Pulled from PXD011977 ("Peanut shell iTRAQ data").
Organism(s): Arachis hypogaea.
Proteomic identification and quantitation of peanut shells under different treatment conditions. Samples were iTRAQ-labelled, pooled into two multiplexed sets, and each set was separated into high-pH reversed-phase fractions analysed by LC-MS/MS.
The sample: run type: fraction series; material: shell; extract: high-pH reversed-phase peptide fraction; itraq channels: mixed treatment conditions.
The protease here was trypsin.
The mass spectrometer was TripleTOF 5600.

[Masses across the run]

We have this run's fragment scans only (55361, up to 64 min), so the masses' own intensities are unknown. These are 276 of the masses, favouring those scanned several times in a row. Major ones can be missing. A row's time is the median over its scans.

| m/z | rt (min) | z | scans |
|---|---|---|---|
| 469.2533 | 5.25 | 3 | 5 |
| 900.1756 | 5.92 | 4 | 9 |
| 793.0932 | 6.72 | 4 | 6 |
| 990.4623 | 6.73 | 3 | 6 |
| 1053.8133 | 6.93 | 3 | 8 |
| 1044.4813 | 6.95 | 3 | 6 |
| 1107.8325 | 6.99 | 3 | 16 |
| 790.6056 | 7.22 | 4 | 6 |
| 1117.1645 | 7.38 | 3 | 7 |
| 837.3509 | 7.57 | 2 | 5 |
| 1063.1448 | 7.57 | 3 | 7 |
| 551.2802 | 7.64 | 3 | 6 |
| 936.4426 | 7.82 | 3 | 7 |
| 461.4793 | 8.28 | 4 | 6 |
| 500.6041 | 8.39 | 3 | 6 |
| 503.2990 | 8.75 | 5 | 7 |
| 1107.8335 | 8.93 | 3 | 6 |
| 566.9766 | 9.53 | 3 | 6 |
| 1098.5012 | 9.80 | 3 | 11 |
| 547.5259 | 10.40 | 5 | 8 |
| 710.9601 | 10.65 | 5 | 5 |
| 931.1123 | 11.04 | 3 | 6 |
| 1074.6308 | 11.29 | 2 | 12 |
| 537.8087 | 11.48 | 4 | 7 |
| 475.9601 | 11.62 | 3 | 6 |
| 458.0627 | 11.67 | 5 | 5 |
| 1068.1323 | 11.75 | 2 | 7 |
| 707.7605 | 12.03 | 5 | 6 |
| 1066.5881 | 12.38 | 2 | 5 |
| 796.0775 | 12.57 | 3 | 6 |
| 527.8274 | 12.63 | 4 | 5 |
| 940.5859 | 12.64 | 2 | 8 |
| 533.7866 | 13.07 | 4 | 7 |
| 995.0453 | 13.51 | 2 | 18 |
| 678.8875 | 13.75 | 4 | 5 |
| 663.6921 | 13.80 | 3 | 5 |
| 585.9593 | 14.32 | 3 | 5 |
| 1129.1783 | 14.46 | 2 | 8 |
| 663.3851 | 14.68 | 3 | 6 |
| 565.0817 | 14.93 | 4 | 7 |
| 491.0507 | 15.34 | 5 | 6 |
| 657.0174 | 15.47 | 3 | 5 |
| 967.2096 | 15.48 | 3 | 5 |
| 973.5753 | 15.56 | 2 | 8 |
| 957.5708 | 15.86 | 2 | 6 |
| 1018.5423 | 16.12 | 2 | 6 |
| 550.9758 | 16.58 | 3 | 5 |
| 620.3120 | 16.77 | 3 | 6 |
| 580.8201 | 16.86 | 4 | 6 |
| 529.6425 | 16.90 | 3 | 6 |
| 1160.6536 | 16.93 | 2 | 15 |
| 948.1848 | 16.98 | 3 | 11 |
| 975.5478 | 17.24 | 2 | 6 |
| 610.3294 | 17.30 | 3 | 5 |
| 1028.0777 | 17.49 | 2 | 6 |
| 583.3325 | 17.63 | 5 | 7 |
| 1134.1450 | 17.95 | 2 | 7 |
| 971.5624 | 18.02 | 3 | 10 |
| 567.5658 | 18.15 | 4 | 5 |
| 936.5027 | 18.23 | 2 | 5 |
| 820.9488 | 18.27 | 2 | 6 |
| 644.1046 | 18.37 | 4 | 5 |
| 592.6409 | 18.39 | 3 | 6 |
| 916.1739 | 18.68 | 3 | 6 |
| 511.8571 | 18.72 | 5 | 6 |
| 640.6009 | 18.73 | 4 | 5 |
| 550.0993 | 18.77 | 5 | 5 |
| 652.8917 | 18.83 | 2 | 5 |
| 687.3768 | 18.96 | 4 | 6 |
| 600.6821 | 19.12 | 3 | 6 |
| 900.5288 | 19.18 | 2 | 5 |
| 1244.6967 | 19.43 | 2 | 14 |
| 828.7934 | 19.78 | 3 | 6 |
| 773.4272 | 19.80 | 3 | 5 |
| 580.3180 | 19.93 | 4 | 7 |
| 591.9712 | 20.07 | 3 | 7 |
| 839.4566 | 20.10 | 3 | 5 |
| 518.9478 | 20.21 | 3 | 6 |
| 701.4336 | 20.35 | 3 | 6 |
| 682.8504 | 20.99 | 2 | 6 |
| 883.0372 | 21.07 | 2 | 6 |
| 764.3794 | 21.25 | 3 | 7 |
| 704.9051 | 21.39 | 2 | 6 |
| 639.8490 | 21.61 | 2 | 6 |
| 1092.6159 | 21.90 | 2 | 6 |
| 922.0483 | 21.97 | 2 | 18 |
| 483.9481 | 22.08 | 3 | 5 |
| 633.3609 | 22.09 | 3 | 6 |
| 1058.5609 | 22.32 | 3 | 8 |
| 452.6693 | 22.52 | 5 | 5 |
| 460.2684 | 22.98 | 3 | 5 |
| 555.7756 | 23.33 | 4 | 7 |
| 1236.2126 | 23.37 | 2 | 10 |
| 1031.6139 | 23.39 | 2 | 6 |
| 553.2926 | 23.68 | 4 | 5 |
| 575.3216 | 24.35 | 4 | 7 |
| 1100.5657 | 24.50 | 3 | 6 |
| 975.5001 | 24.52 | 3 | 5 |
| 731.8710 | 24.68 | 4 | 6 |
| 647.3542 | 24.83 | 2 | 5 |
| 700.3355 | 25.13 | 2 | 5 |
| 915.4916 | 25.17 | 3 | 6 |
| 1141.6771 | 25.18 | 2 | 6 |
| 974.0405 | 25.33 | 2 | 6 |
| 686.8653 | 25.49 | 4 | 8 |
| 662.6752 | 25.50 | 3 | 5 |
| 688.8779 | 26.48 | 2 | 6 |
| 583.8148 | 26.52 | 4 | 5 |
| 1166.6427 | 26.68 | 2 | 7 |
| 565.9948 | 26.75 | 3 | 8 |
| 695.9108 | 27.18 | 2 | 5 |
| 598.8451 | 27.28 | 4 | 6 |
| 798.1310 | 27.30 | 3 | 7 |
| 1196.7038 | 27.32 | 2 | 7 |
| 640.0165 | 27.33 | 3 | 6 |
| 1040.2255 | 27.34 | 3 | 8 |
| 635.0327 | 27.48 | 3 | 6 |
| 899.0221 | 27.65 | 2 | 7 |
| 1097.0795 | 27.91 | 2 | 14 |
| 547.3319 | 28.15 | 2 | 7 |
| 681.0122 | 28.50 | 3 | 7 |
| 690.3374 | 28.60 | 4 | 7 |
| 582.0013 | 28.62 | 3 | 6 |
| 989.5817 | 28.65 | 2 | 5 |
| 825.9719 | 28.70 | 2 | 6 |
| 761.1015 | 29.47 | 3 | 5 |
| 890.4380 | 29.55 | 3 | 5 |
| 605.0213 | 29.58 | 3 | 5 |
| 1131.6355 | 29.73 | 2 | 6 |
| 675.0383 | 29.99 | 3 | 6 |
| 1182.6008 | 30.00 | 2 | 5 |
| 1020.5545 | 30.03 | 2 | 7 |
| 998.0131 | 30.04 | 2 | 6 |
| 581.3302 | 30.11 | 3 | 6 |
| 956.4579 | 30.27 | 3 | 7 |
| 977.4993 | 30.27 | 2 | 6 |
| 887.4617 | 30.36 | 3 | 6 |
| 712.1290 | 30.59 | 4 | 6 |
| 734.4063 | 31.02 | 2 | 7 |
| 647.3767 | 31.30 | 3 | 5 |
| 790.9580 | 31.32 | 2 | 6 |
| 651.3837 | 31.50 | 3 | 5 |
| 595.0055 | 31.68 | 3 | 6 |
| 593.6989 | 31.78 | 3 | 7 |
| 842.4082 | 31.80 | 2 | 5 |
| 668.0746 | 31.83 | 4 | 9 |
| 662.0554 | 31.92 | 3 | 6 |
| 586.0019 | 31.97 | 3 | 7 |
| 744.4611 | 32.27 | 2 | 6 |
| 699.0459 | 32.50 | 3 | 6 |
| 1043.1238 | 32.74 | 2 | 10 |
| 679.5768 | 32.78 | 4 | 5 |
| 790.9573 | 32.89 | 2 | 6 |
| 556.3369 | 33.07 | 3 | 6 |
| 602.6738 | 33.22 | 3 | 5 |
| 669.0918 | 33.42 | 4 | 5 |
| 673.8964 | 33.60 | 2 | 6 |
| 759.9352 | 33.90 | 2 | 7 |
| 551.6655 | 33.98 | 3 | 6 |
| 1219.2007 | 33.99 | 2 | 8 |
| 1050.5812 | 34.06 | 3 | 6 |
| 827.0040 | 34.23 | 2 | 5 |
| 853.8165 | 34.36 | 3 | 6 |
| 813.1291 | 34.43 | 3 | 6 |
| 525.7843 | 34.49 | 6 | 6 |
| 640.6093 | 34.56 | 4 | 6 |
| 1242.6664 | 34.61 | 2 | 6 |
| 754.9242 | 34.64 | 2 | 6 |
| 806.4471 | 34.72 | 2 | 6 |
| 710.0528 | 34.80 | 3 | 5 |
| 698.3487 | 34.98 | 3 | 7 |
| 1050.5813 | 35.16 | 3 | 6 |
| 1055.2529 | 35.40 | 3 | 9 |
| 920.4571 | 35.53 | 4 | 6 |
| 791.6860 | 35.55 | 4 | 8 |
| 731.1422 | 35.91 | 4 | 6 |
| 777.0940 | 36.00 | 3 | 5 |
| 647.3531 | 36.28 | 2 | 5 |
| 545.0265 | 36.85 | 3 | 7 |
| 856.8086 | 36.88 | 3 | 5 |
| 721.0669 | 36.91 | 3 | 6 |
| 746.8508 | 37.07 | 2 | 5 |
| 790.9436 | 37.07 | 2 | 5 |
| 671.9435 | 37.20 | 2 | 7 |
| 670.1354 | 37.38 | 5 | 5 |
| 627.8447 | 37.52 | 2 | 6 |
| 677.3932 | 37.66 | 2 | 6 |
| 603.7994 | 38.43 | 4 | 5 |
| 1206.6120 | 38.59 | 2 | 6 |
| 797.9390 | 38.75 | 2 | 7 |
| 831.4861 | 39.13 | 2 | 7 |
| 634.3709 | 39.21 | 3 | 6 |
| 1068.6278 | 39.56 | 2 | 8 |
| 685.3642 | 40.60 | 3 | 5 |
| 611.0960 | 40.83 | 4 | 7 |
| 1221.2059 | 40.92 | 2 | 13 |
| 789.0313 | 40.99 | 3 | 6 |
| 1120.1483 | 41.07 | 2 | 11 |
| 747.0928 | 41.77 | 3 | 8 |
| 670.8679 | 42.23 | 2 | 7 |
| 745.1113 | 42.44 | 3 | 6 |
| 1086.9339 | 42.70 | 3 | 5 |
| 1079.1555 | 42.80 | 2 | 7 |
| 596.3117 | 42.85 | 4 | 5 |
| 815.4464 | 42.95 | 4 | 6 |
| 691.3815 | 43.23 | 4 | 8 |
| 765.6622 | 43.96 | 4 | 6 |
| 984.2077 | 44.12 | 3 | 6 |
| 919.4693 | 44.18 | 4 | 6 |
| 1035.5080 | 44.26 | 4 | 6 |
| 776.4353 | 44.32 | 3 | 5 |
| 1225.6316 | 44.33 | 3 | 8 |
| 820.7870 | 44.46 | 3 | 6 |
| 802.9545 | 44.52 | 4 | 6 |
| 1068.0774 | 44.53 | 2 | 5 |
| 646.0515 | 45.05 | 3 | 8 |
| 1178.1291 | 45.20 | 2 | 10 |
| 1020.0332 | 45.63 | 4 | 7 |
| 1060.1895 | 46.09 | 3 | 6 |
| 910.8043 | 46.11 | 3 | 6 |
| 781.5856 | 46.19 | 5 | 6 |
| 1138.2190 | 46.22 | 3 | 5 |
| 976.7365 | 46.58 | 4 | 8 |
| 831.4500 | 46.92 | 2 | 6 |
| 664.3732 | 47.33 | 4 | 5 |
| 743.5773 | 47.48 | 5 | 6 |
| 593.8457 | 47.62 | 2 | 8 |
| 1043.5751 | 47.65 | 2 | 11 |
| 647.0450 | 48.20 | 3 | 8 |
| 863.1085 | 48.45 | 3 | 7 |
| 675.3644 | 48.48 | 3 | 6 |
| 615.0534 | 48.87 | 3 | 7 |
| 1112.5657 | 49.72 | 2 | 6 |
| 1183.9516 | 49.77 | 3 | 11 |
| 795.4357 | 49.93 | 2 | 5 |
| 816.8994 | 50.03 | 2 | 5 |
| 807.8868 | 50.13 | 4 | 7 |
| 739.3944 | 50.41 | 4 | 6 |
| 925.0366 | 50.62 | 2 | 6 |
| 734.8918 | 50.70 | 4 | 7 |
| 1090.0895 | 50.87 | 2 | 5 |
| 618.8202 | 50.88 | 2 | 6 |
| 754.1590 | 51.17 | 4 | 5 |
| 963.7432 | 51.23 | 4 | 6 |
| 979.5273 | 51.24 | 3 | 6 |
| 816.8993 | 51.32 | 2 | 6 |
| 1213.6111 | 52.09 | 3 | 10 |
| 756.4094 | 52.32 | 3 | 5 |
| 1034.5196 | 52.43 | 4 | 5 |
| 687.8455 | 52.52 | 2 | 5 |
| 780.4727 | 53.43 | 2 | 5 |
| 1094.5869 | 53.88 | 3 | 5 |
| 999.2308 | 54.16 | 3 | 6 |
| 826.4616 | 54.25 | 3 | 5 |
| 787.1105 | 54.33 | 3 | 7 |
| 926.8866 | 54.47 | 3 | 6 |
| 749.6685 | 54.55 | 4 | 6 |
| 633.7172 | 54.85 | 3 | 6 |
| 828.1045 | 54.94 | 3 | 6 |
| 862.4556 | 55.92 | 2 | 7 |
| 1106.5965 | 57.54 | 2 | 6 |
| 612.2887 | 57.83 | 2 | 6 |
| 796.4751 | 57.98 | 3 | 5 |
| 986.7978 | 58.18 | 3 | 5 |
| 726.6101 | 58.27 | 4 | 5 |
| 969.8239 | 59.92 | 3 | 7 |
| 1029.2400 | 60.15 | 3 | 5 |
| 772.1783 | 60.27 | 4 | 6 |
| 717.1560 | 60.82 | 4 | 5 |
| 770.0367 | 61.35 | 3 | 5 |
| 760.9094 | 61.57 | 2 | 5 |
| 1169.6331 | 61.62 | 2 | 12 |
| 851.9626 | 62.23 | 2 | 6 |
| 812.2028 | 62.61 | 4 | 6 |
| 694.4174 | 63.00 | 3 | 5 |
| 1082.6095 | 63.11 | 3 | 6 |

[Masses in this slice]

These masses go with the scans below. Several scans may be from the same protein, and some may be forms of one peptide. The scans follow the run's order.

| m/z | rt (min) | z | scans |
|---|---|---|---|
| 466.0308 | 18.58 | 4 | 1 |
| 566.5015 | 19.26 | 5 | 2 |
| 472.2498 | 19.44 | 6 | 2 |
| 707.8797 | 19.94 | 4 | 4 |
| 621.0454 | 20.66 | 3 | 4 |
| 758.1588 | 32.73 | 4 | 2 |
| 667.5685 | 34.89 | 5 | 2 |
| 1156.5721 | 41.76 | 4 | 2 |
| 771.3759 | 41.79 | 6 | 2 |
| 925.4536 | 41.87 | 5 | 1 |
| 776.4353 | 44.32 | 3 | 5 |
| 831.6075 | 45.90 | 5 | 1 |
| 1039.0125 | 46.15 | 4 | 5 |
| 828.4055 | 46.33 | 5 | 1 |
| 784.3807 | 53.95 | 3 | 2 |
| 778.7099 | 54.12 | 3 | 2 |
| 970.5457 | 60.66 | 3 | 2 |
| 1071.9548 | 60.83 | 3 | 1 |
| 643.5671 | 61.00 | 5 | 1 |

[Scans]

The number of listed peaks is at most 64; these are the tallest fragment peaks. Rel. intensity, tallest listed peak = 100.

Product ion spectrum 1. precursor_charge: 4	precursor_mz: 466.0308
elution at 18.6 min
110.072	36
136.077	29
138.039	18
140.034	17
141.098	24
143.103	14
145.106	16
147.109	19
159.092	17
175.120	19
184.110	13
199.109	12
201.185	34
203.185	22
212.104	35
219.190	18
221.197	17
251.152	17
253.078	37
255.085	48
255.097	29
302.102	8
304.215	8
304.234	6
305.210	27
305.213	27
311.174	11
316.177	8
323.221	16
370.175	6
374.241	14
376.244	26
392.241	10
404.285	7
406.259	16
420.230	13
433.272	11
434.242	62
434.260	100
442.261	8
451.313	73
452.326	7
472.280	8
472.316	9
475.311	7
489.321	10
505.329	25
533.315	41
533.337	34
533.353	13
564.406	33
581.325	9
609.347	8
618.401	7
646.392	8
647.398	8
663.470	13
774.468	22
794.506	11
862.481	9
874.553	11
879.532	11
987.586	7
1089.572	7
Marked peaks: b1 (434.260), y1 (451.313), b2 (533.315), y2 (564.406), intact tag (305.213), a2 (505.329), b5 (774.468), a1 (406.259), y3 (663.470), internal VNP (311.174), y5 (874.553), b7 (987.586), a3 (618.401)
ID: (+304.21)-EVIAGVNPNVIK(+304.21) (confident)
Protein: Lipoxygenase (DS421_19g647410, A0A6B9V5K7)

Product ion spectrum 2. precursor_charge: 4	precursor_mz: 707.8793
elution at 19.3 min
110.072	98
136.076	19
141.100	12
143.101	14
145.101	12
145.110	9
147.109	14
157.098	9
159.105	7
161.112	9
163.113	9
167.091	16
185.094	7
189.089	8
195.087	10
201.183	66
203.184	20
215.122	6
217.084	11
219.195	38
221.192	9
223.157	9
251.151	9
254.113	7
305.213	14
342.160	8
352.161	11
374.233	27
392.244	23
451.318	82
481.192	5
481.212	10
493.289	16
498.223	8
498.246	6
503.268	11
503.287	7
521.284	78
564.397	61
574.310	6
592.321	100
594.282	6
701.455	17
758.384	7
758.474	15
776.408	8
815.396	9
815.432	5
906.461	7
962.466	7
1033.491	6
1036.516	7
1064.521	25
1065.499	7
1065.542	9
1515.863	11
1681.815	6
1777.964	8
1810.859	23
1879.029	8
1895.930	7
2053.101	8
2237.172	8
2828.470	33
Marked peaks: b3 (592.321), Imm-H (110.072), y1 (451.318), b2 (521.284), y2 (564.397), parent (2828.470), b17++ (1064.521), b14 (1810.859), b1 (392.244), Imm-Y (136.076), y3 (701.455), a2 (493.289), internal GH-CO (167.091), y4 (758.474), intact tag (305.213), y10 (1515.863), b2-H2O (503.268), internal GH (195.087), internal HL (251.151), y12 (1777.964), b5 (776.408), y13 (1879.029), y15 (2053.101), y17 (2237.172), b15++ (962.466), b5-H2O (758.384), b8-H2O (1033.491), b3-H2O (574.310), b13 (1681.815)
ID: (+304.21)-SEAPSSSTYVPRDEIFGHLK(+304.21) (confident)
Protein: Lipoxygenase (DS421_19g647410, A0A6B9V5K7)

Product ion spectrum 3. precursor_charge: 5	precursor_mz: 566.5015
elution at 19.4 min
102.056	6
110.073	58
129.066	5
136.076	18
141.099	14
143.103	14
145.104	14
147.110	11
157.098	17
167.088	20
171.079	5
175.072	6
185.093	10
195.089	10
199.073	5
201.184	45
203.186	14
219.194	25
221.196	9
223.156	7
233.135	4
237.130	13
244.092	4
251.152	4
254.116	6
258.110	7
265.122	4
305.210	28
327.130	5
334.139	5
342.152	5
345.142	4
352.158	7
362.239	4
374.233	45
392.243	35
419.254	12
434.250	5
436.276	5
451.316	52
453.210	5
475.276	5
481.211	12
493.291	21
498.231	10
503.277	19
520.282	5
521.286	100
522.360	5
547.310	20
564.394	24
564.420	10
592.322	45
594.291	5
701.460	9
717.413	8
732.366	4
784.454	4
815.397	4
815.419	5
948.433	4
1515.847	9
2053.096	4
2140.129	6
Same neutral mass as scan 2, at another charge and at about the same time. Shared peaks include scan 2's b1, b2, b3, y1, y2, y3, y10 and y15.
Marked peaks: b2 (521.286), Imm-H (110.073), y1 (451.316), b3 (592.322), b1 (392.243), intact tag (305.210), y2 (564.394), a2 (493.291), b2-H2O (503.277), Imm-Y (136.076), internal GH (195.089), internal PS (185.093), internal PRDE (498.231), y3 (701.460), y10 (1515.847), internal HL-CO (223.156), y16 (2140.129), internal SS (175.072), Imm-E (102.056), internal FGH (342.152), y15 (2053.096), internal HL (251.152)
ID: (+304.21)-SEAPSSSTYVPRDEIFGHLK(+304.21) (fairly confident)
Protein: Lipoxygenase (DS421_19g647410, A0A6B9V5K7)

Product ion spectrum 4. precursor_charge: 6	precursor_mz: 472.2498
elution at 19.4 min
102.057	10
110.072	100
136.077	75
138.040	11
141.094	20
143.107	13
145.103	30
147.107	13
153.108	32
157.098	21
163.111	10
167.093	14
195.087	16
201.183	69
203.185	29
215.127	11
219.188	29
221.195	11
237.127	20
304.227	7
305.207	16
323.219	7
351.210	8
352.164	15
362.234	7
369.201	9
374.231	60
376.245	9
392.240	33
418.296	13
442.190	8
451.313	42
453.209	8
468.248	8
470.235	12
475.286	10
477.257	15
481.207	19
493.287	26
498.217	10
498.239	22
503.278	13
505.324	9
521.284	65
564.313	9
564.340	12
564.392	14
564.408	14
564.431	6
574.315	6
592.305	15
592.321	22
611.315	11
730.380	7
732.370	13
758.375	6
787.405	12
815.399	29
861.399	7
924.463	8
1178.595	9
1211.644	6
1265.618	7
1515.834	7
The same neutral mass as scan 3, in a different charge state and at about the same time. Shared peaks include scan 3's b1, b2, b3, y1, y2 and y10.
Marked peaks: Imm-H (110.072), Imm-Y (136.077), b2 (521.284), y1 (451.313), b1 (392.240), a2 (493.287), b3 (592.321), intact tag (305.207), y2 (564.408), b2-H2O (503.278), a3 (564.313), y10 (1515.834), b3-H2O (574.315), internal PRDEIF (758.375)
ID: (+304.21)-SEAPSSSTYVPRDEIFGHLK(+304.21) (fairly confident)
Protein: Lipoxygenase (DS421_19g647410, A0A6B9V5K7)

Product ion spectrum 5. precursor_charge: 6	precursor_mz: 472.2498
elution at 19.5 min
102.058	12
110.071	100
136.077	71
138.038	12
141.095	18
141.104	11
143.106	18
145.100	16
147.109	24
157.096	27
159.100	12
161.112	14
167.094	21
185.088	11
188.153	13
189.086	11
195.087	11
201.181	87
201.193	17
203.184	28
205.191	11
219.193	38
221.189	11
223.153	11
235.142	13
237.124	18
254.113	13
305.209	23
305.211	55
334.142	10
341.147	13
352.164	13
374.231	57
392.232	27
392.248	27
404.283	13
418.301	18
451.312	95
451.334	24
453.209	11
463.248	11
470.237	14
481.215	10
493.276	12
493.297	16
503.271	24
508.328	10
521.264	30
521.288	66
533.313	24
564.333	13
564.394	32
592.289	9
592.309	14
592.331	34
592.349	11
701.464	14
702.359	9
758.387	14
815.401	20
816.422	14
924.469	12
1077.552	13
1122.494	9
Same precursor as scan 4 and at about the same time. Shared peaks include that scan's b1, b2, b3, y1 and y2.
Marked peaks: Imm-H (110.071), y1 (451.312), Imm-Y (136.077), b2 (521.288), intact tag (305.211), b3 (592.331), y2 (564.394), b1 (392.248), b2-H2O (503.271), a2 (493.297), y3 (701.464), b5-H2O (758.387), a3 (564.333)
ID: (+304.21)-SEAPSSSTYVPRDEIFGHLK(+304.21) (fairly confident)
Protein: Lipoxygenase (DS421_19g647410, A0A6B9V5K7)

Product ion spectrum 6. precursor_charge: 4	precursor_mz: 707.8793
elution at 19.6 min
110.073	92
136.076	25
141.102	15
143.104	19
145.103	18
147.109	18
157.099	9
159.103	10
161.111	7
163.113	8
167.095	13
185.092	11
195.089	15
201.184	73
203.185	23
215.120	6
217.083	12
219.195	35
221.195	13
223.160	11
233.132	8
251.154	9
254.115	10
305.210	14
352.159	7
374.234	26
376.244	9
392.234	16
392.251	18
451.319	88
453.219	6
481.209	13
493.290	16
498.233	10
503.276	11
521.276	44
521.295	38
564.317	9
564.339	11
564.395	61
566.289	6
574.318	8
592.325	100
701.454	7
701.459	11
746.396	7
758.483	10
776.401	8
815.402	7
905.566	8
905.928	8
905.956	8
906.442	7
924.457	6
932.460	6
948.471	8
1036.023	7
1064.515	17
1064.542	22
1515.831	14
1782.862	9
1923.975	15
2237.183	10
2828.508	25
The same precursor as scan 2 and at about the same time. Recurring here: that scan's b5, b17++, y1, y2, y3, y4, y10 and y17.
Marked peaks: b3 (592.325), Imm-H (110.073), y1 (451.319), y2 (564.395), b2 (521.295), parent (2828.508), Imm-Y (136.076), b17++ (1064.542), b1 (392.251), a2 (493.290), internal GH (195.089), b15 (1923.975), y10 (1515.831), a3 (564.339), y3 (701.459), b2-H2O (503.276), internal PS (185.092), y17 (2237.183), internal PRDE (498.233), y4 (758.483), internal PS-CO (157.099), b3-H2O (574.318), b14++ (905.956), b5 (776.401), y5 (905.566), b16++ (1036.023), y17+++ (746.396), b7-H2O (932.460)
ID: (+304.21)-SEAPSSSTYVPRDEIFGHLK(+304.21) (confident)
Protein: Lipoxygenase (DS421_19g647410, A0A6B9V5K7)

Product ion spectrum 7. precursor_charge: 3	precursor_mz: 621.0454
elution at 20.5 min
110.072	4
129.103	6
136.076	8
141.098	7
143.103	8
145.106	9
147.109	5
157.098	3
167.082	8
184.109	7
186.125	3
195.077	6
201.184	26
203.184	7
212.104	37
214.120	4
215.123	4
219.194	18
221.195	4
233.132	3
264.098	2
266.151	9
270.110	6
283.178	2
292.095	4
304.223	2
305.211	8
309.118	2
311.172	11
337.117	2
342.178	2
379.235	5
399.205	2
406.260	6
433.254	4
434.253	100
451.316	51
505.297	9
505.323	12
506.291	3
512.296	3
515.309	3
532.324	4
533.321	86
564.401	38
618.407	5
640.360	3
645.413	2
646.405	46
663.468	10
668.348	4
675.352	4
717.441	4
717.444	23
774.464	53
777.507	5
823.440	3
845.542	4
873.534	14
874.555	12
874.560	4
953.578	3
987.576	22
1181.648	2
The same neutral mass as scan 1, at another charge, but 2 min later. Shared peaks include scan 1's b1, b2, b5, b7, y1, y2, y3 and y5.
Marked peaks: b1 (434.253), b2 (533.321), b5 (774.464), y1 (451.316), b3 (646.405), y2 (564.401), internal NP (212.104), b4 (717.444), b7 (987.576), b6 (873.534), a2 (505.323), internal VNP (311.172), y3 (663.468), intact tag (305.211), internal NP-CO (184.109), internal GV-CO (129.103), a1 (406.260), a3 (618.407), y4 (777.507), y5 (874.560), a6 (845.542), internal VN (214.120), b2-H2O (515.309), internal VN-CO (186.125), internal GV (157.098), b9-NH3 (1181.648), internal AGVN (342.178)
ID: (+304.21)-EVIAGVNPNVIK(+304.21) (confident)
Protein: Lipoxygenase (DS421_19g647410, A0A6B9V5K7)

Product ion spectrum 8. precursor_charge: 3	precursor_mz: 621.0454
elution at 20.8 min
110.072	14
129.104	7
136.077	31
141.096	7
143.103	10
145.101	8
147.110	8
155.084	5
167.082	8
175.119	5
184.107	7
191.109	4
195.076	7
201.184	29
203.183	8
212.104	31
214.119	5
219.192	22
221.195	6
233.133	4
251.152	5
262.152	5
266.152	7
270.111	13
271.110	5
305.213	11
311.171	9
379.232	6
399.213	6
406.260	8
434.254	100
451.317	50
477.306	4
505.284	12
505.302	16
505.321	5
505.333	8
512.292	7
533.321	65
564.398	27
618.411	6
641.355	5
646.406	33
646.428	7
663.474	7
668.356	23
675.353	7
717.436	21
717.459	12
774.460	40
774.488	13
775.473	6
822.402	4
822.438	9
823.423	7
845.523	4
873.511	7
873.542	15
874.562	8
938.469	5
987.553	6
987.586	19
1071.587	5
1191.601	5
Same precursor as scan 7 and at about the same time. Shared peaks include that scan's b4, b5, b6, b7, y1, y2, y3 and y5.
Marked peaks: b1 (434.254), b2 (533.321), y1 (451.317), b5 (774.460), b3 (646.406), internal NP (212.104), y2 (564.398), b4 (717.436), b7 (987.586), b6 (873.542), intact tag (305.213), internal VNP (311.171), a1 (406.260), y5 (874.562), a2 (505.333), internal NP-CO (184.107), y3 (663.474), a3 (618.411), internal VN (214.119)
ID: (+304.21)-EVIAGVNPNVIK(+304.21) (confident)
Protein: Lipoxygenase (DS421_19g647410, A0A6B9V5K7)

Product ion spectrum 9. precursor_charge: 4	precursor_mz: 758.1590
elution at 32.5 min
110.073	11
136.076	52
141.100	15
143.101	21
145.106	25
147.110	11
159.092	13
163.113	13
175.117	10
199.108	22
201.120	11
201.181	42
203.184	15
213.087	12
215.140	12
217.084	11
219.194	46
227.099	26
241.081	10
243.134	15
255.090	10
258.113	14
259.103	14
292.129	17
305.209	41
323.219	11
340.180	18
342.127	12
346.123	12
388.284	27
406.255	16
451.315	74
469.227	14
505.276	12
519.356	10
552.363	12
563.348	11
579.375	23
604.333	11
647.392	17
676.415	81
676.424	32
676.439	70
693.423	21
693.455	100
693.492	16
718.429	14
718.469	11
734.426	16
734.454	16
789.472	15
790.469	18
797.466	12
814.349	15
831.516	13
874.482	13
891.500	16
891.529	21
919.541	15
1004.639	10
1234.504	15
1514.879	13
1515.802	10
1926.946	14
Marked peaks: b3 (693.455), y1 (451.315), b3-NH3 (676.439), Imm-Y (136.076), intact tag (305.209), y3 (676.424), y2 (579.375), y4 (790.469), b5 (919.541), internal PELE (469.227), b13 (1926.946), y5-NH3 (874.482), internal ESE (346.123), b2-NH3 (563.348)
ID: K(+304.21)FLPELESEEYQELVTNPQK(+304.21) (leaning); (+304.21)-KFLPELESEEYQELVTNPQK(+304.21) (doubtful)
Localization is not certain.
Protein: Lipoxygenase (DS421_19g647410, A0A6B9V5K7)

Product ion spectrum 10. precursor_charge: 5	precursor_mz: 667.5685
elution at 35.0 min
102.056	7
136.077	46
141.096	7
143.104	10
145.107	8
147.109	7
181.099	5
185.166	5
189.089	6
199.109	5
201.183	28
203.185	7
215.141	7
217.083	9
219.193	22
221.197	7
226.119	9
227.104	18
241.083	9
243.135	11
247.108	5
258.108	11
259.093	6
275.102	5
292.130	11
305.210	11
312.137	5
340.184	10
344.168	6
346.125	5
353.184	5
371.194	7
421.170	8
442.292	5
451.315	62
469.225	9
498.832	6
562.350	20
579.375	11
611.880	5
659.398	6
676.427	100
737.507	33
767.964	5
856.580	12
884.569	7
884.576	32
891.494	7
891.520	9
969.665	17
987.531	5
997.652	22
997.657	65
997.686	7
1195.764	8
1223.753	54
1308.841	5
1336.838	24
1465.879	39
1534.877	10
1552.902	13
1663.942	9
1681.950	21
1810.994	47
Marked peaks: y3 (676.427), b3 (997.657), y1 (451.315), b5 (1223.753), b10 (1810.994), Imm-Y (136.077), b7 (1465.879), b1 (737.507), b2 (884.576), b6 (1336.838), b9 (1681.950), y2-NH3 (562.350), internal PE (227.104), a3 (969.665), b8 (1552.902), a2 (856.580), intact tag (305.210), y2 (579.375), internal QE (258.108), internal EL (243.135), internal YQ (292.130), internal LPE (340.184), internal PELE (469.225), y5 (891.520), internal PQ (226.119), b9-H2O (1663.942), internal ES (217.083), a5 (1195.764), internal EYQ (421.170), Imm-E (102.056), internal EE (259.093), y3-NH3 (659.398), b11++ (987.531), internal ESE (346.125), a6 (1308.841)
ID: (+304.21)-K(+304.21)FLPELESEEYQELVTNPQK(+304.21) (confident)
Protein: Lipoxygenase (DS421_19g647410, A0A6B9V5K7)

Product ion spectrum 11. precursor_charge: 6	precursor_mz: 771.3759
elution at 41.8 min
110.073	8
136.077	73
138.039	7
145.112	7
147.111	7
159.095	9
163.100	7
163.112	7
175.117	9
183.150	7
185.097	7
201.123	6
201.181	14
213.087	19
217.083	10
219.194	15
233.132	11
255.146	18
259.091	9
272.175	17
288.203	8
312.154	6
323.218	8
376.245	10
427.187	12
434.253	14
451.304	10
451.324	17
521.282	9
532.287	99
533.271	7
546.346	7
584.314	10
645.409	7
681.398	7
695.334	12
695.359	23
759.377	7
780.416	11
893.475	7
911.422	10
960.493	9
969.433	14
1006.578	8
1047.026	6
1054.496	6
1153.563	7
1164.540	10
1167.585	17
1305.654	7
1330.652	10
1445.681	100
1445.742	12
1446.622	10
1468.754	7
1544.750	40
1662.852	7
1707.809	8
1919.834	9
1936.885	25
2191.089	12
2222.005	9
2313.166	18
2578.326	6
Marked peaks: b9 (1445.681), y4 (532.287), Imm-Y (136.077), b10 (1544.750), b13 (1936.885), y5 (695.359), internal PD (213.087), y2-NH3 (255.146), y2 (272.175), b7 (1167.585), b1 (434.253), y20 (2191.089), y7 (911.422), internal SE (217.083), b8 (1330.652), b13-NH3 (1919.834), y1 (175.117), b11 (1707.809), y15 (1662.852), y21++ (1153.563), internal PDV (312.154), internal SL (201.123)
ID: (+304.21)-EADRIYDYDVYNDLGNPDVDNSLARPILGGSSEYPYPR (fairly confident)
Protein: Lipoxygenase (DS421_19g647410, A0A6B9V5K7)

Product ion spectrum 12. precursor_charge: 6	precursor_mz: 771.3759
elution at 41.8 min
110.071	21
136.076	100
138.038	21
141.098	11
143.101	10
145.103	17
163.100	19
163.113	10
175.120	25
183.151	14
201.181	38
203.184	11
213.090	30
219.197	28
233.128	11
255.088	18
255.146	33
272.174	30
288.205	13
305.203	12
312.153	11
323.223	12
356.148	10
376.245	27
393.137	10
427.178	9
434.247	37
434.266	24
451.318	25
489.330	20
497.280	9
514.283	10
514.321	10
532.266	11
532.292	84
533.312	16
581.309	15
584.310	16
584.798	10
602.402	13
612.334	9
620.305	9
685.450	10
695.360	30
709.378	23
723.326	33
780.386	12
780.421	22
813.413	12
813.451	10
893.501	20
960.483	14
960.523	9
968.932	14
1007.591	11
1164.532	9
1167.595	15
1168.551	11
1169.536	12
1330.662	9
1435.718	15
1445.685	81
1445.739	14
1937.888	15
The same precursor as scan 11 and at about the same time. Recurring here: that scan's b1, b7, b8, b9, y1, y2, y4 and y5.
Marked peaks: Imm-Y (136.076), y4 (532.292), b9 (1445.685), b1 (434.247), y2-NH3 (255.146), y5 (695.360), y2 (272.174), y1 (175.120), b7++ (584.310), y13 (1435.718), b7 (1167.595), b13++ (968.932), b8 (1330.662)
ID: (+304.21)-EADRIYDYDVYNDLGNPDVDNSLARPILGGSSEYPYPR (fairly confident)
Protein: Lipoxygenase (DS421_19g647410, A0A6B9V5K7)

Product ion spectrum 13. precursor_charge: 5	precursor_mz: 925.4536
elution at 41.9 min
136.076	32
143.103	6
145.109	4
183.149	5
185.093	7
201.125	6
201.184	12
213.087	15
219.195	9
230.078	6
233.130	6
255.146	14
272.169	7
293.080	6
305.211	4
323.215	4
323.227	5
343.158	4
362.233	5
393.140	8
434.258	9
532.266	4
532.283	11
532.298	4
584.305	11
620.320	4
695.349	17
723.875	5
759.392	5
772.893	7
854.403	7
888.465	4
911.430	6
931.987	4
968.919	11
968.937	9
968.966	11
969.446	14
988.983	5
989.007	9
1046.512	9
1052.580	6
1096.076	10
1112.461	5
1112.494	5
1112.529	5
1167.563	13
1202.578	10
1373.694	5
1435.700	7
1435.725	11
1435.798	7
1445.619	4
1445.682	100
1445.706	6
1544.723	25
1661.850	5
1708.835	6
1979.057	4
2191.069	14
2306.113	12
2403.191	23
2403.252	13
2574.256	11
Same neutral mass as scan 11, at another charge and at about the same time. Recurring here: scan 11's b1, b9, b10, y2, y4, y5 and y7.
Marked peaks: b9 (1445.682), Imm-Y (136.076), b10 (1544.723), y22 (2403.191), y5 (695.349), internal PD (213.087), y2-NH3 (255.146), b13++ 13C (969.446), y21 (2306.113), b7++ (584.305), y13 (1435.725), y4 (532.283), y24 (2574.256), y20++ (1096.076), y18++ (989.007), b13++ (968.937), b1 (434.258), y19++ (1046.512), internal YND (393.140), b10++ (772.893), y2 (272.169), internal PD-CO (185.093), b11++ (854.403), internal ND (230.078), y7 (911.430), b6 (1052.580), b4-NH3 (759.392), y10 (1112.494), internal NDL (343.158), y16++ (888.465), b3 (620.320), y17++ (931.987), intact tag (305.211)
ID: (+304.21)-EADRIYDYDVYNDLGNPDVDNSLARPILGGSSEYPYPR (confident)
Protein: Lipoxygenase (DS421_19g647410, A0A6B9V5K7)

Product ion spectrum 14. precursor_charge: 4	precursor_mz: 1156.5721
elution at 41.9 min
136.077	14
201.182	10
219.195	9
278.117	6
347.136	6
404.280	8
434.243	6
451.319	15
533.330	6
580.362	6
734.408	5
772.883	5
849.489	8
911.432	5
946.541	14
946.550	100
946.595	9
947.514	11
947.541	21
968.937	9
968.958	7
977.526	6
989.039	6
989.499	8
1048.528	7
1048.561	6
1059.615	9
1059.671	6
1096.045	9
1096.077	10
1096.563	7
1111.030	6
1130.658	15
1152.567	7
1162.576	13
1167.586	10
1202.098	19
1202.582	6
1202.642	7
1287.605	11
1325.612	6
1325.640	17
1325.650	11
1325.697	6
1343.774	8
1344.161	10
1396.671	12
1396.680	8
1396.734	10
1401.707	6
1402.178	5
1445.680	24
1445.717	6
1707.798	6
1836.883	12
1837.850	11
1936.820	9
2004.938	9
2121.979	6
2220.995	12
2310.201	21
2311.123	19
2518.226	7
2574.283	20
Same neutral mass as scan 13, in a different charge state and at about the same time. Recurring here: that scan's b9, b10++, b13++, y7 and y24.
Marked peaks: b9 (1445.680), y24 (2574.283), y22++ (1202.098), Imm-Y (136.077), b16 (2220.995), y25++ (1344.161), b7 (1167.586), b13++ (968.937), y20++ (1096.045), b11 (1707.798), y26++ (1401.707), b16++ (1111.030), b10++ (772.883), y7 (911.432)
ID: (+304.21)-EADRIYDYDVYNDLGNPDVDNSLARPILGGSSEYPYPR (fairly confident)
Protein: Lipoxygenase (DS421_19g647410, A0A6B9V5K7)
Probable co-eluting peptide: (+304.21)-VESIDEANYAYNYSVVGGVALPPTAEK(+304.21) (3+, m/z 1155.62): y1 (451.319), y2 (580.362), y6 (946.550), b9 (1325.650), y11 (1343.774), b10 (1396.680)

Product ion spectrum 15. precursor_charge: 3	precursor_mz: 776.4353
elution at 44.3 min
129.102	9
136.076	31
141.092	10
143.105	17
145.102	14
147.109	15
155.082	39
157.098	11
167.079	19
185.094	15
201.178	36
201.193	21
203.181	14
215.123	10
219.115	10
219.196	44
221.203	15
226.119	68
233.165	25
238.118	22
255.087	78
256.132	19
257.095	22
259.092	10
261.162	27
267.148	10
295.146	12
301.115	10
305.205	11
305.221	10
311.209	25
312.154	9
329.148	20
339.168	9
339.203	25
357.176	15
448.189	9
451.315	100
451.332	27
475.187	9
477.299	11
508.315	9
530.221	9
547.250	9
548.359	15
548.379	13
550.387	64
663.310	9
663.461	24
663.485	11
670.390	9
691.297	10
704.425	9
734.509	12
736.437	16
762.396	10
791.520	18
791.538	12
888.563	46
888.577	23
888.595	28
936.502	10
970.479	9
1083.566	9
Marked peaks: y1 (451.315), internal PGA (226.119), y2 (550.387), Imm-Y (136.076), b2 (261.162), internal PGAL (339.203), a2 (233.165), y3 (663.461), y6 (888.577), internal PSA-H2O (238.118), internal NDV (329.148), internal PSA (256.132), internal PSAT (357.176), y5 (791.538), y4 (734.509), b6-NH3 (691.297), internal AND (301.115), b9 (1083.566), b8 (970.479)
ID: IFFANDVYLPSATPGALVK(+304.21) (confident)
Protein: Lipoxygenase (DS421_19g647410, A0A6B9V5K7)

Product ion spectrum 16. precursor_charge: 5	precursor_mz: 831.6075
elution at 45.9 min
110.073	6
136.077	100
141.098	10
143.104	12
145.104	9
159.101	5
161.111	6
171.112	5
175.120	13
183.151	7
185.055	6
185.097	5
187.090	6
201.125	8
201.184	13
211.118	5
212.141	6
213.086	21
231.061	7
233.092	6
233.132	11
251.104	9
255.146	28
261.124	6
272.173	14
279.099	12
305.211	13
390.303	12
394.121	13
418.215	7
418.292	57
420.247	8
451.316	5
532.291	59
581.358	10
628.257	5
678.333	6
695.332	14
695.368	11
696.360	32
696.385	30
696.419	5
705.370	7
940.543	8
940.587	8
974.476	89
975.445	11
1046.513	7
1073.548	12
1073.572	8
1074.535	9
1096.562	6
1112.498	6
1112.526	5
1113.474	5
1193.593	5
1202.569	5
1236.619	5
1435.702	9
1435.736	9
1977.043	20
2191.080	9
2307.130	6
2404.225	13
Marked peaks: Imm-Y (136.077), b5 (974.476), y4 (532.291), b1 (418.292), b3 (696.385), y2-NH3 (255.146), internal PD (213.086), y18 (1977.043), y2 (272.173), intact tag (305.211), internal DYD (394.121), y1 (175.120), b6 (1073.548), internal YD (279.099), a1 (390.303), b2 (581.358), y13 (1435.736), y20 (2191.080), internal YD-CO (251.104), internal SL (201.125), y3-NH3 (418.215), y19++ (1046.513), internal N(+0.98)D (231.061), internal YP (261.124), y10 (1112.498), y5-NH3 (678.333), internal LG (171.112), internal PDVDNS (628.257), y22-NH3++ (1193.593), b7 (1236.619)
ID: (+304.21)-IYDYDVYN(+0.98)DLGNPDVDNSLARPILGGSSEYPYPR isolated at M+1 (doubtful); (+304.21)-IYDYDVYNDLGN(+0.98)PDVDNSLARPILGGSSEYPYPR isolated at M+1 (doubtful); (+304.21)-IYDYDVYN(+0.98)DLGNPDVDN(+0.98)SLARPILGGSSEYPYPR (doubtful); (+304.21)-IYDYDVYNDLGN(+0.98)PDVDN(+0.98)SLARPILGGSSEYPYPR (doubtful)
Protein: Lipoxygenase (DS421_19g647410, A0A6B9V5K7), if the peptide is right

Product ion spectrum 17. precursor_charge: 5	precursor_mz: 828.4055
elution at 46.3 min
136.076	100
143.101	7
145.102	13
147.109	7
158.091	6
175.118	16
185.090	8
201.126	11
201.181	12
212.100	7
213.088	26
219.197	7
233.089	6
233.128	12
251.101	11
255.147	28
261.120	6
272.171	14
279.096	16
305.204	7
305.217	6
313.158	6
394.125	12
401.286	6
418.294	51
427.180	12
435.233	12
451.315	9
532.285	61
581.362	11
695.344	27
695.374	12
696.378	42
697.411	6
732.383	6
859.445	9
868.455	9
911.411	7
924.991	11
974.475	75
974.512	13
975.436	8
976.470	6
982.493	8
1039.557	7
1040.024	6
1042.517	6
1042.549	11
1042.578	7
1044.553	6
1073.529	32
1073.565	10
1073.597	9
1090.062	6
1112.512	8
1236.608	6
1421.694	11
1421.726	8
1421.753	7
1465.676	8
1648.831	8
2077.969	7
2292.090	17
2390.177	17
Marked peaks: Imm-Y (136.076), b5 (974.475), y4 (532.285), b1 (418.294), b3 (696.378), b6 (1073.529), y2-NH3 (255.147), y5 (695.344), internal PD (213.088), y21 (2292.090), y1 (175.118), internal YD (279.096), y2 (272.171), internal PDVD (427.180), internal DYD (394.125), internal YP-CO (233.128), y3 (435.233), b2 (581.362), internal YD-CO (251.101), y17++ (924.991), y13 (1421.694), b4 (859.445), y15 (1648.831), internal PD-CO (185.090), b9 (1465.676), y10 (1112.512), y7 (911.411), internal NP (212.100), internal YP (261.120), y1-NH3 (158.091), b7 (1236.608)
ID: (+304.21)-IYDYDVYNDLGNPDVDNSLARPVLGGSSEYPYPR (confident)
Protein: a variant or close relative of Lipoxygenase (DS421_19g647410, A0A6B9V5K7)

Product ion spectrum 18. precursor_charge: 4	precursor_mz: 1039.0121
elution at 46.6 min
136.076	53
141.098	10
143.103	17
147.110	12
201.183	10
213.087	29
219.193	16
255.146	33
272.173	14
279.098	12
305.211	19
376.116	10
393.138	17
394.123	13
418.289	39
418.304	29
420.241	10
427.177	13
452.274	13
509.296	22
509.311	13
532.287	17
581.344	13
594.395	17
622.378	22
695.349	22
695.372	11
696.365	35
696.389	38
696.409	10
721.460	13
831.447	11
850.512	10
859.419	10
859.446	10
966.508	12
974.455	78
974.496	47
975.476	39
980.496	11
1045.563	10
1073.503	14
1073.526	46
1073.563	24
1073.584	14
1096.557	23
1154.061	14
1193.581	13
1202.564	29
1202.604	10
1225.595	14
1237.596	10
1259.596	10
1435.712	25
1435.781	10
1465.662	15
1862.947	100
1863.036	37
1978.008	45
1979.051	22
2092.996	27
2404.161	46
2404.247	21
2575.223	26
Against scan 11, the neutral mass is about 470.19 Da lighter. Recurring here: that scan's y2, y4 and y5.
Marked peaks: y17 (1862.947), Imm-Y (136.076), b5 (974.496), y22 (2404.161), y18 (1978.008), b3 (696.389), y2-NH3 (255.146), internal PD (213.087), b1 (418.304), y19 (2092.996), y24 (2575.223), y13 (1435.712), b6 (1073.563), y20++ (1096.557), y5 (695.349), intact tag (305.211), internal YND (393.138), y4 (532.287), b9 (1465.662), y2 (272.173), y11 (1225.595), y21++ (1154.061), y22-H2O++ (1193.581), internal DYD (394.123), internal YD (279.098), a4 (831.447), y18-H2O++ (980.496), y23++ (1259.596), b4 (859.446), y22++ (1202.604)
ID: (+304.21)-IYDYDVYNDLGNPDVDN(+0.98)SLARPILGGSSEYPYPR (fairly confident)
Protein: Lipoxygenase (DS421_19g647410, A0A6B9V5K7)

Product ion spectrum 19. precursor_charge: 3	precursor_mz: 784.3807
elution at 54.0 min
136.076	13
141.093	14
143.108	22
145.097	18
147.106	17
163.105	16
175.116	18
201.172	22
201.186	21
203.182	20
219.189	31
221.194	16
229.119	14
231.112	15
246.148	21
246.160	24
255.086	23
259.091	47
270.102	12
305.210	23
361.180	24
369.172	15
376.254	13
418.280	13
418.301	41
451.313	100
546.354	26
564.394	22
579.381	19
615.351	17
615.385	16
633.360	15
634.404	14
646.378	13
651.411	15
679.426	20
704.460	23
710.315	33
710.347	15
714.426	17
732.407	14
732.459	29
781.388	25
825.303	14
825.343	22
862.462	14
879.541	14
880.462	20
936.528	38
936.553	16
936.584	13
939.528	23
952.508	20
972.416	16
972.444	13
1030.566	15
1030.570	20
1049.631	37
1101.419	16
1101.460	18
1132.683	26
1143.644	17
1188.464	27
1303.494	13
Marked peaks: b1 (418.301), b7 (1049.631), y6 (710.315), b4 (732.459), y10 (1188.464), b2 (546.354), y2 (246.160), y3 (361.180), y7 (825.343), y1 (175.116), y9 (1101.460), b6 (936.553), b3-H2O (615.385), y8 (972.416), b5 (879.541)
ID: (+304.21)-LQSVFGLNSEFDSFDDAR (confident)
Protein: Lipoxygenase (DS421_19g647410, A0A6B9V5K7)

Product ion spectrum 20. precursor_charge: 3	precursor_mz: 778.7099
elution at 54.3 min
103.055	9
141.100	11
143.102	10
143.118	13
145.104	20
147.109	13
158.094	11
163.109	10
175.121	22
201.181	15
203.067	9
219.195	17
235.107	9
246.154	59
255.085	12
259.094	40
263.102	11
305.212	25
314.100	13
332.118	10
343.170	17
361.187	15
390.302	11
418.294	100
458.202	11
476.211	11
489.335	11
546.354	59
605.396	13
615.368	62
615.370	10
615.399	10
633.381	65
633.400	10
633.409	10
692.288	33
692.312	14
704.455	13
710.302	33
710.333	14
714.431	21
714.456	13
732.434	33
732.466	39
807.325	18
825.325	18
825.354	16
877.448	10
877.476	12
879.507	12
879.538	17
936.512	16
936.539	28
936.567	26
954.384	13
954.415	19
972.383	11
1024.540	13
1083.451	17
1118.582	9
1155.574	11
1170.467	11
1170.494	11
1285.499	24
Relative to scan 19, the neutral mass is about 17.01 Da lighter. Shared peaks include scan 19's b4, b5, b6, y1, y2, y3, y6 and y7.
Marked peaks: b1 (418.294), b3 (633.381), b2 (546.354), y2 (246.154), b4 (732.466), y6 (710.302), y6-H2O (692.288), b6 (936.539), intact tag (305.212), y11 (1285.499), y1 (175.121), y7 (825.325), y7-H2O (807.325), y3-H2O (343.170), b5 (879.538), y9-H2O (1083.451), y3 (361.187), a4 (704.455), internal N(-17.03)SE (314.100), b4-H2O (714.456), y8-H2O (954.384), a3 (605.396), y4-H2O (458.202), y1-NH3 (158.094), a1 (390.302), y4 (476.211), y10-H2O (1170.467), internal FD (263.102), b3-H2O (615.370), internal DS (203.067), internal SF (235.107)
ID: (+304.21)-LQSVFGLN(-17.03)SEFDSFDDAR (leaning)
Protein: Lipoxygenase (DS421_19g647410, A0A6B9V5K7), if the peptide is right

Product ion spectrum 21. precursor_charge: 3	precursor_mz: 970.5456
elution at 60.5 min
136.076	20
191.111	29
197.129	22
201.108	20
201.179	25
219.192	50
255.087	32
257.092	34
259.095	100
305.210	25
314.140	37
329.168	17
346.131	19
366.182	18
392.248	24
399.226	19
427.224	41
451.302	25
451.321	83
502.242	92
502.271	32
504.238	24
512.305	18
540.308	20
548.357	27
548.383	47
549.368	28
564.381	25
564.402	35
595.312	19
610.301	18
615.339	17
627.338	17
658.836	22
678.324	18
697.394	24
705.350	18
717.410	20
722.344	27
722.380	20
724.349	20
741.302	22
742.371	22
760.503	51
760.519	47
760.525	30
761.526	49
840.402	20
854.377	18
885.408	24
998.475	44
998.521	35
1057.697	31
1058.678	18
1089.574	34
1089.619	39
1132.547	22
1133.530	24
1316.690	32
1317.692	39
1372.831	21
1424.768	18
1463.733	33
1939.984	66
Marked peaks: y1 (451.321), b18 (1939.984), y2 (564.402), y7 (1057.697), y4 (760.525), b7 (722.344), b8 (885.408), y10 (1372.831), Imm-Y (136.076), b3 (366.182)
ID: AFFEGGIYLPTDIISDISPLPVLK(+304.21) (fairly confident)
Protein: Lipoxygenase (DS421_19g647410, A0A6B9V5K7)

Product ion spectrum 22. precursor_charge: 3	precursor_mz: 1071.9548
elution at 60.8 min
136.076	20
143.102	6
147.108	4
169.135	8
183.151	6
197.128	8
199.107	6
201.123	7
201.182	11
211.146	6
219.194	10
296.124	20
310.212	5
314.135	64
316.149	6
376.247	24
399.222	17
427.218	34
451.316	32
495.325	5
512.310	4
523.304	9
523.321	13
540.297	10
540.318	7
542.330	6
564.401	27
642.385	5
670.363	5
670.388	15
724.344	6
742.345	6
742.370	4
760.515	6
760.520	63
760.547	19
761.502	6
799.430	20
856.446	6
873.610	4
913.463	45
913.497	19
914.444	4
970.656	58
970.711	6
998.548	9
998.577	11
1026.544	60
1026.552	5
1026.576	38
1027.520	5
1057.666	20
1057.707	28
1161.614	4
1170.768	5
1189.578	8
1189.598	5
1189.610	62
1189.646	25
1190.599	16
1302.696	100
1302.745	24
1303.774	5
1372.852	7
Against scan 21, this peptide measures about 304.23 Da heavier. The peaks in common include that scan's y1, y2, y4, y7 and y10. Moved by the same mass: that scan's b7 to 1026.552, b8 to 1189.610.
Marked peaks: b9 (1302.696), internal PTD (314.135), y4 (760.520), b8 (1189.610), y6 (970.656), b6 (913.463), internal LPTD (427.218), y1 (451.316), y7 (1057.707), y2 (564.401), b1 (376.247), b4 (799.430), Imm-Y (136.076), internal PTD-H2O (296.124), b3 (670.388), b2 (523.321), internal PTDII (540.297), internal PV (197.128), internal IS (201.123), y10 (1372.852), internal ISD (316.149), internal PT (199.107), b5 (856.446), b7 (1026.552), internal LPV (310.212), a3 (642.385), a2 (495.325), y8 (1170.768), a8 (1161.614), y5 (873.610)
ID: (+304.21)-AFFEGGIYLPTDIISDISPLPVLK(+304.21) (confident)
Protein: Lipoxygenase (DS421_19g647410, A0A6B9V5K7)

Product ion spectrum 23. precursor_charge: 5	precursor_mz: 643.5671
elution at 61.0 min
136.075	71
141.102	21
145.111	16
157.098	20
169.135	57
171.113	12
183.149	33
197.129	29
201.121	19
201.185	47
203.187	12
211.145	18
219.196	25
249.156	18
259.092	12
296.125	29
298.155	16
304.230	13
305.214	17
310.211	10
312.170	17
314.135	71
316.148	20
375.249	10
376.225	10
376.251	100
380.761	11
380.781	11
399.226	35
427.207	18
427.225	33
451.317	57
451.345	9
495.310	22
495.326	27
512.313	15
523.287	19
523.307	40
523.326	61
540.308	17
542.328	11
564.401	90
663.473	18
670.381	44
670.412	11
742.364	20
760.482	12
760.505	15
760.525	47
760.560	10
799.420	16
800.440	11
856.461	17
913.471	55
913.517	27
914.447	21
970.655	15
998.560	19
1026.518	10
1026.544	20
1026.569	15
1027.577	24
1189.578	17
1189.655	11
Same neutral mass as scan 22, in a different charge state and at about the same time. Shared peaks include scan 22's b4, b5, b6, b7, y1, y2, y4 and y6.
Marked peaks: b1 (376.251), y2 (564.401), Imm-Y (136.075), internal PTD (314.135), b2 (523.326), y1 (451.317), b6 (913.471), y4 (760.525), b3 (670.381), internal PTD-H2O (296.125), a2 (495.326), b7 (1026.544), internal ISD (316.148), a7 (998.560), y3 (663.473), b5 (856.461), intact tag (305.214), b4 (799.420), y6 (970.655), y4++ (380.761), internal LPV (310.211)
ID: (+304.21)-AFFEGGIYLPTDIISDISPLPVLK(+304.21) (confident)
Protein: Lipoxygenase (DS421_19g647410, A0A6B9V5K7)

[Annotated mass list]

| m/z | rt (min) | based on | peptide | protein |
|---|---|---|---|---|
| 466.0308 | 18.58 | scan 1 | (+304.21)-EVIAGVNPNVIK(+304.21) | Lipoxygenase (A0A6B9V5K7) |
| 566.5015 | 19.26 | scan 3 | (+304.21)-SEAPSSSTYVPRDEIFGHLK(+304.21) | Lipoxygenase (A0A6B9V5K7) |
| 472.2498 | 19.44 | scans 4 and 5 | (+304.21)-SEAPSSSTYVPRDEIFGHLK(+304.21) | Lipoxygenase (A0A6B9V5K7) |
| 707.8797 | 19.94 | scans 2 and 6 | (+304.21)-SEAPSSSTYVPRDEIFGHLK(+304.21) | Lipoxygenase (A0A6B9V5K7) |
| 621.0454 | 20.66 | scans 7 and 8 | (+304.21)-EVIAGVNPNVIK(+304.21) | Lipoxygenase (A0A6B9V5K7) |
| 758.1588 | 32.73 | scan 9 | K(+304.21)FLPELESEEYQELVTNPQK(+304.21) (site uncertain) | Lipoxygenase (A0A6B9V5K7) |
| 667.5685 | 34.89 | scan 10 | (+304.21)-K(+304.21)FLPELESEEYQELVTNPQK(+304.21) | Lipoxygenase (A0A6B9V5K7) |
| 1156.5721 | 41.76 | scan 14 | (+304.21)-EADRIYDYDVYNDLGNPDVDNSLARPILGGSSEYPYPR | Lipoxygenase (A0A6B9V5K7) |
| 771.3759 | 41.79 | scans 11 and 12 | (+304.21)-EADRIYDYDVYNDLGNPDVDNSLARPILGGSSEYPYPR | Lipoxygenase (A0A6B9V5K7) |
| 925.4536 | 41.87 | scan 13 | (+304.21)-EADRIYDYDVYNDLGNPDVDNSLARPILGGSSEYPYPR | Lipoxygenase (A0A6B9V5K7) |
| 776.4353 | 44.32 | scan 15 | IFFANDVYLPSATPGALVK(+304.21) | Lipoxygenase (A0A6B9V5K7) |
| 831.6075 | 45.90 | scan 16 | (+304.21)-IYDYDVYN(+0.98)DLGNPDVDNSLARPILGGSSEYPYPR isolated at M+1 (only a guess) | Lipoxygenase (A0A6B9V5K7), if the peptide is right |
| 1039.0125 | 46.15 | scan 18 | (+304.21)-IYDYDVYNDLGNPDVDN(+0.98)SLARPILGGSSEYPYPR | Lipoxygenase (A0A6B9V5K7) |
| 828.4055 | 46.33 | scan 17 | (+304.21)-IYDYDVYNDLGNPDVDNSLARPVLGGSSEYPYPR | a variant or close relative of Lipoxygenase (A0A6B9V5K7) |
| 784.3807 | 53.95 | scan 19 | (+304.21)-LQSVFGLNSEFDSFDDAR | Lipoxygenase (A0A6B9V5K7) |
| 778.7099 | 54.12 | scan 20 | (+304.21)-LQSVFGLN(-17.03)SEFDSFDDAR (uncertain) | Lipoxygenase (A0A6B9V5K7), if the peptide is right |
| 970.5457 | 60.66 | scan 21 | AFFEGGIYLPTDIISDISPLPVLK(+304.21) | Lipoxygenase (A0A6B9V5K7) |
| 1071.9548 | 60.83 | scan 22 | (+304.21)-AFFEGGIYLPTDIISDISPLPVLK(+304.21) | Lipoxygenase (A0A6B9V5K7) |
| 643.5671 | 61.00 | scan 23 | (+304.21)-AFFEGGIYLPTDIISDISPLPVLK(+304.21) | Lipoxygenase (A0A6B9V5K7) |

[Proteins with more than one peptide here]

- Scans 1, 2, 3, 4, 5, 6, 7, 8, 9, 10, 11, 12, 13, 14, 15, 17, 18, 19, 21, 22 and 23: 9 peptides of Lipoxygenase (DS421_19g647410, A0A6B9V5K7) or of its close relatives. Scans 16 and 20 may belong here too.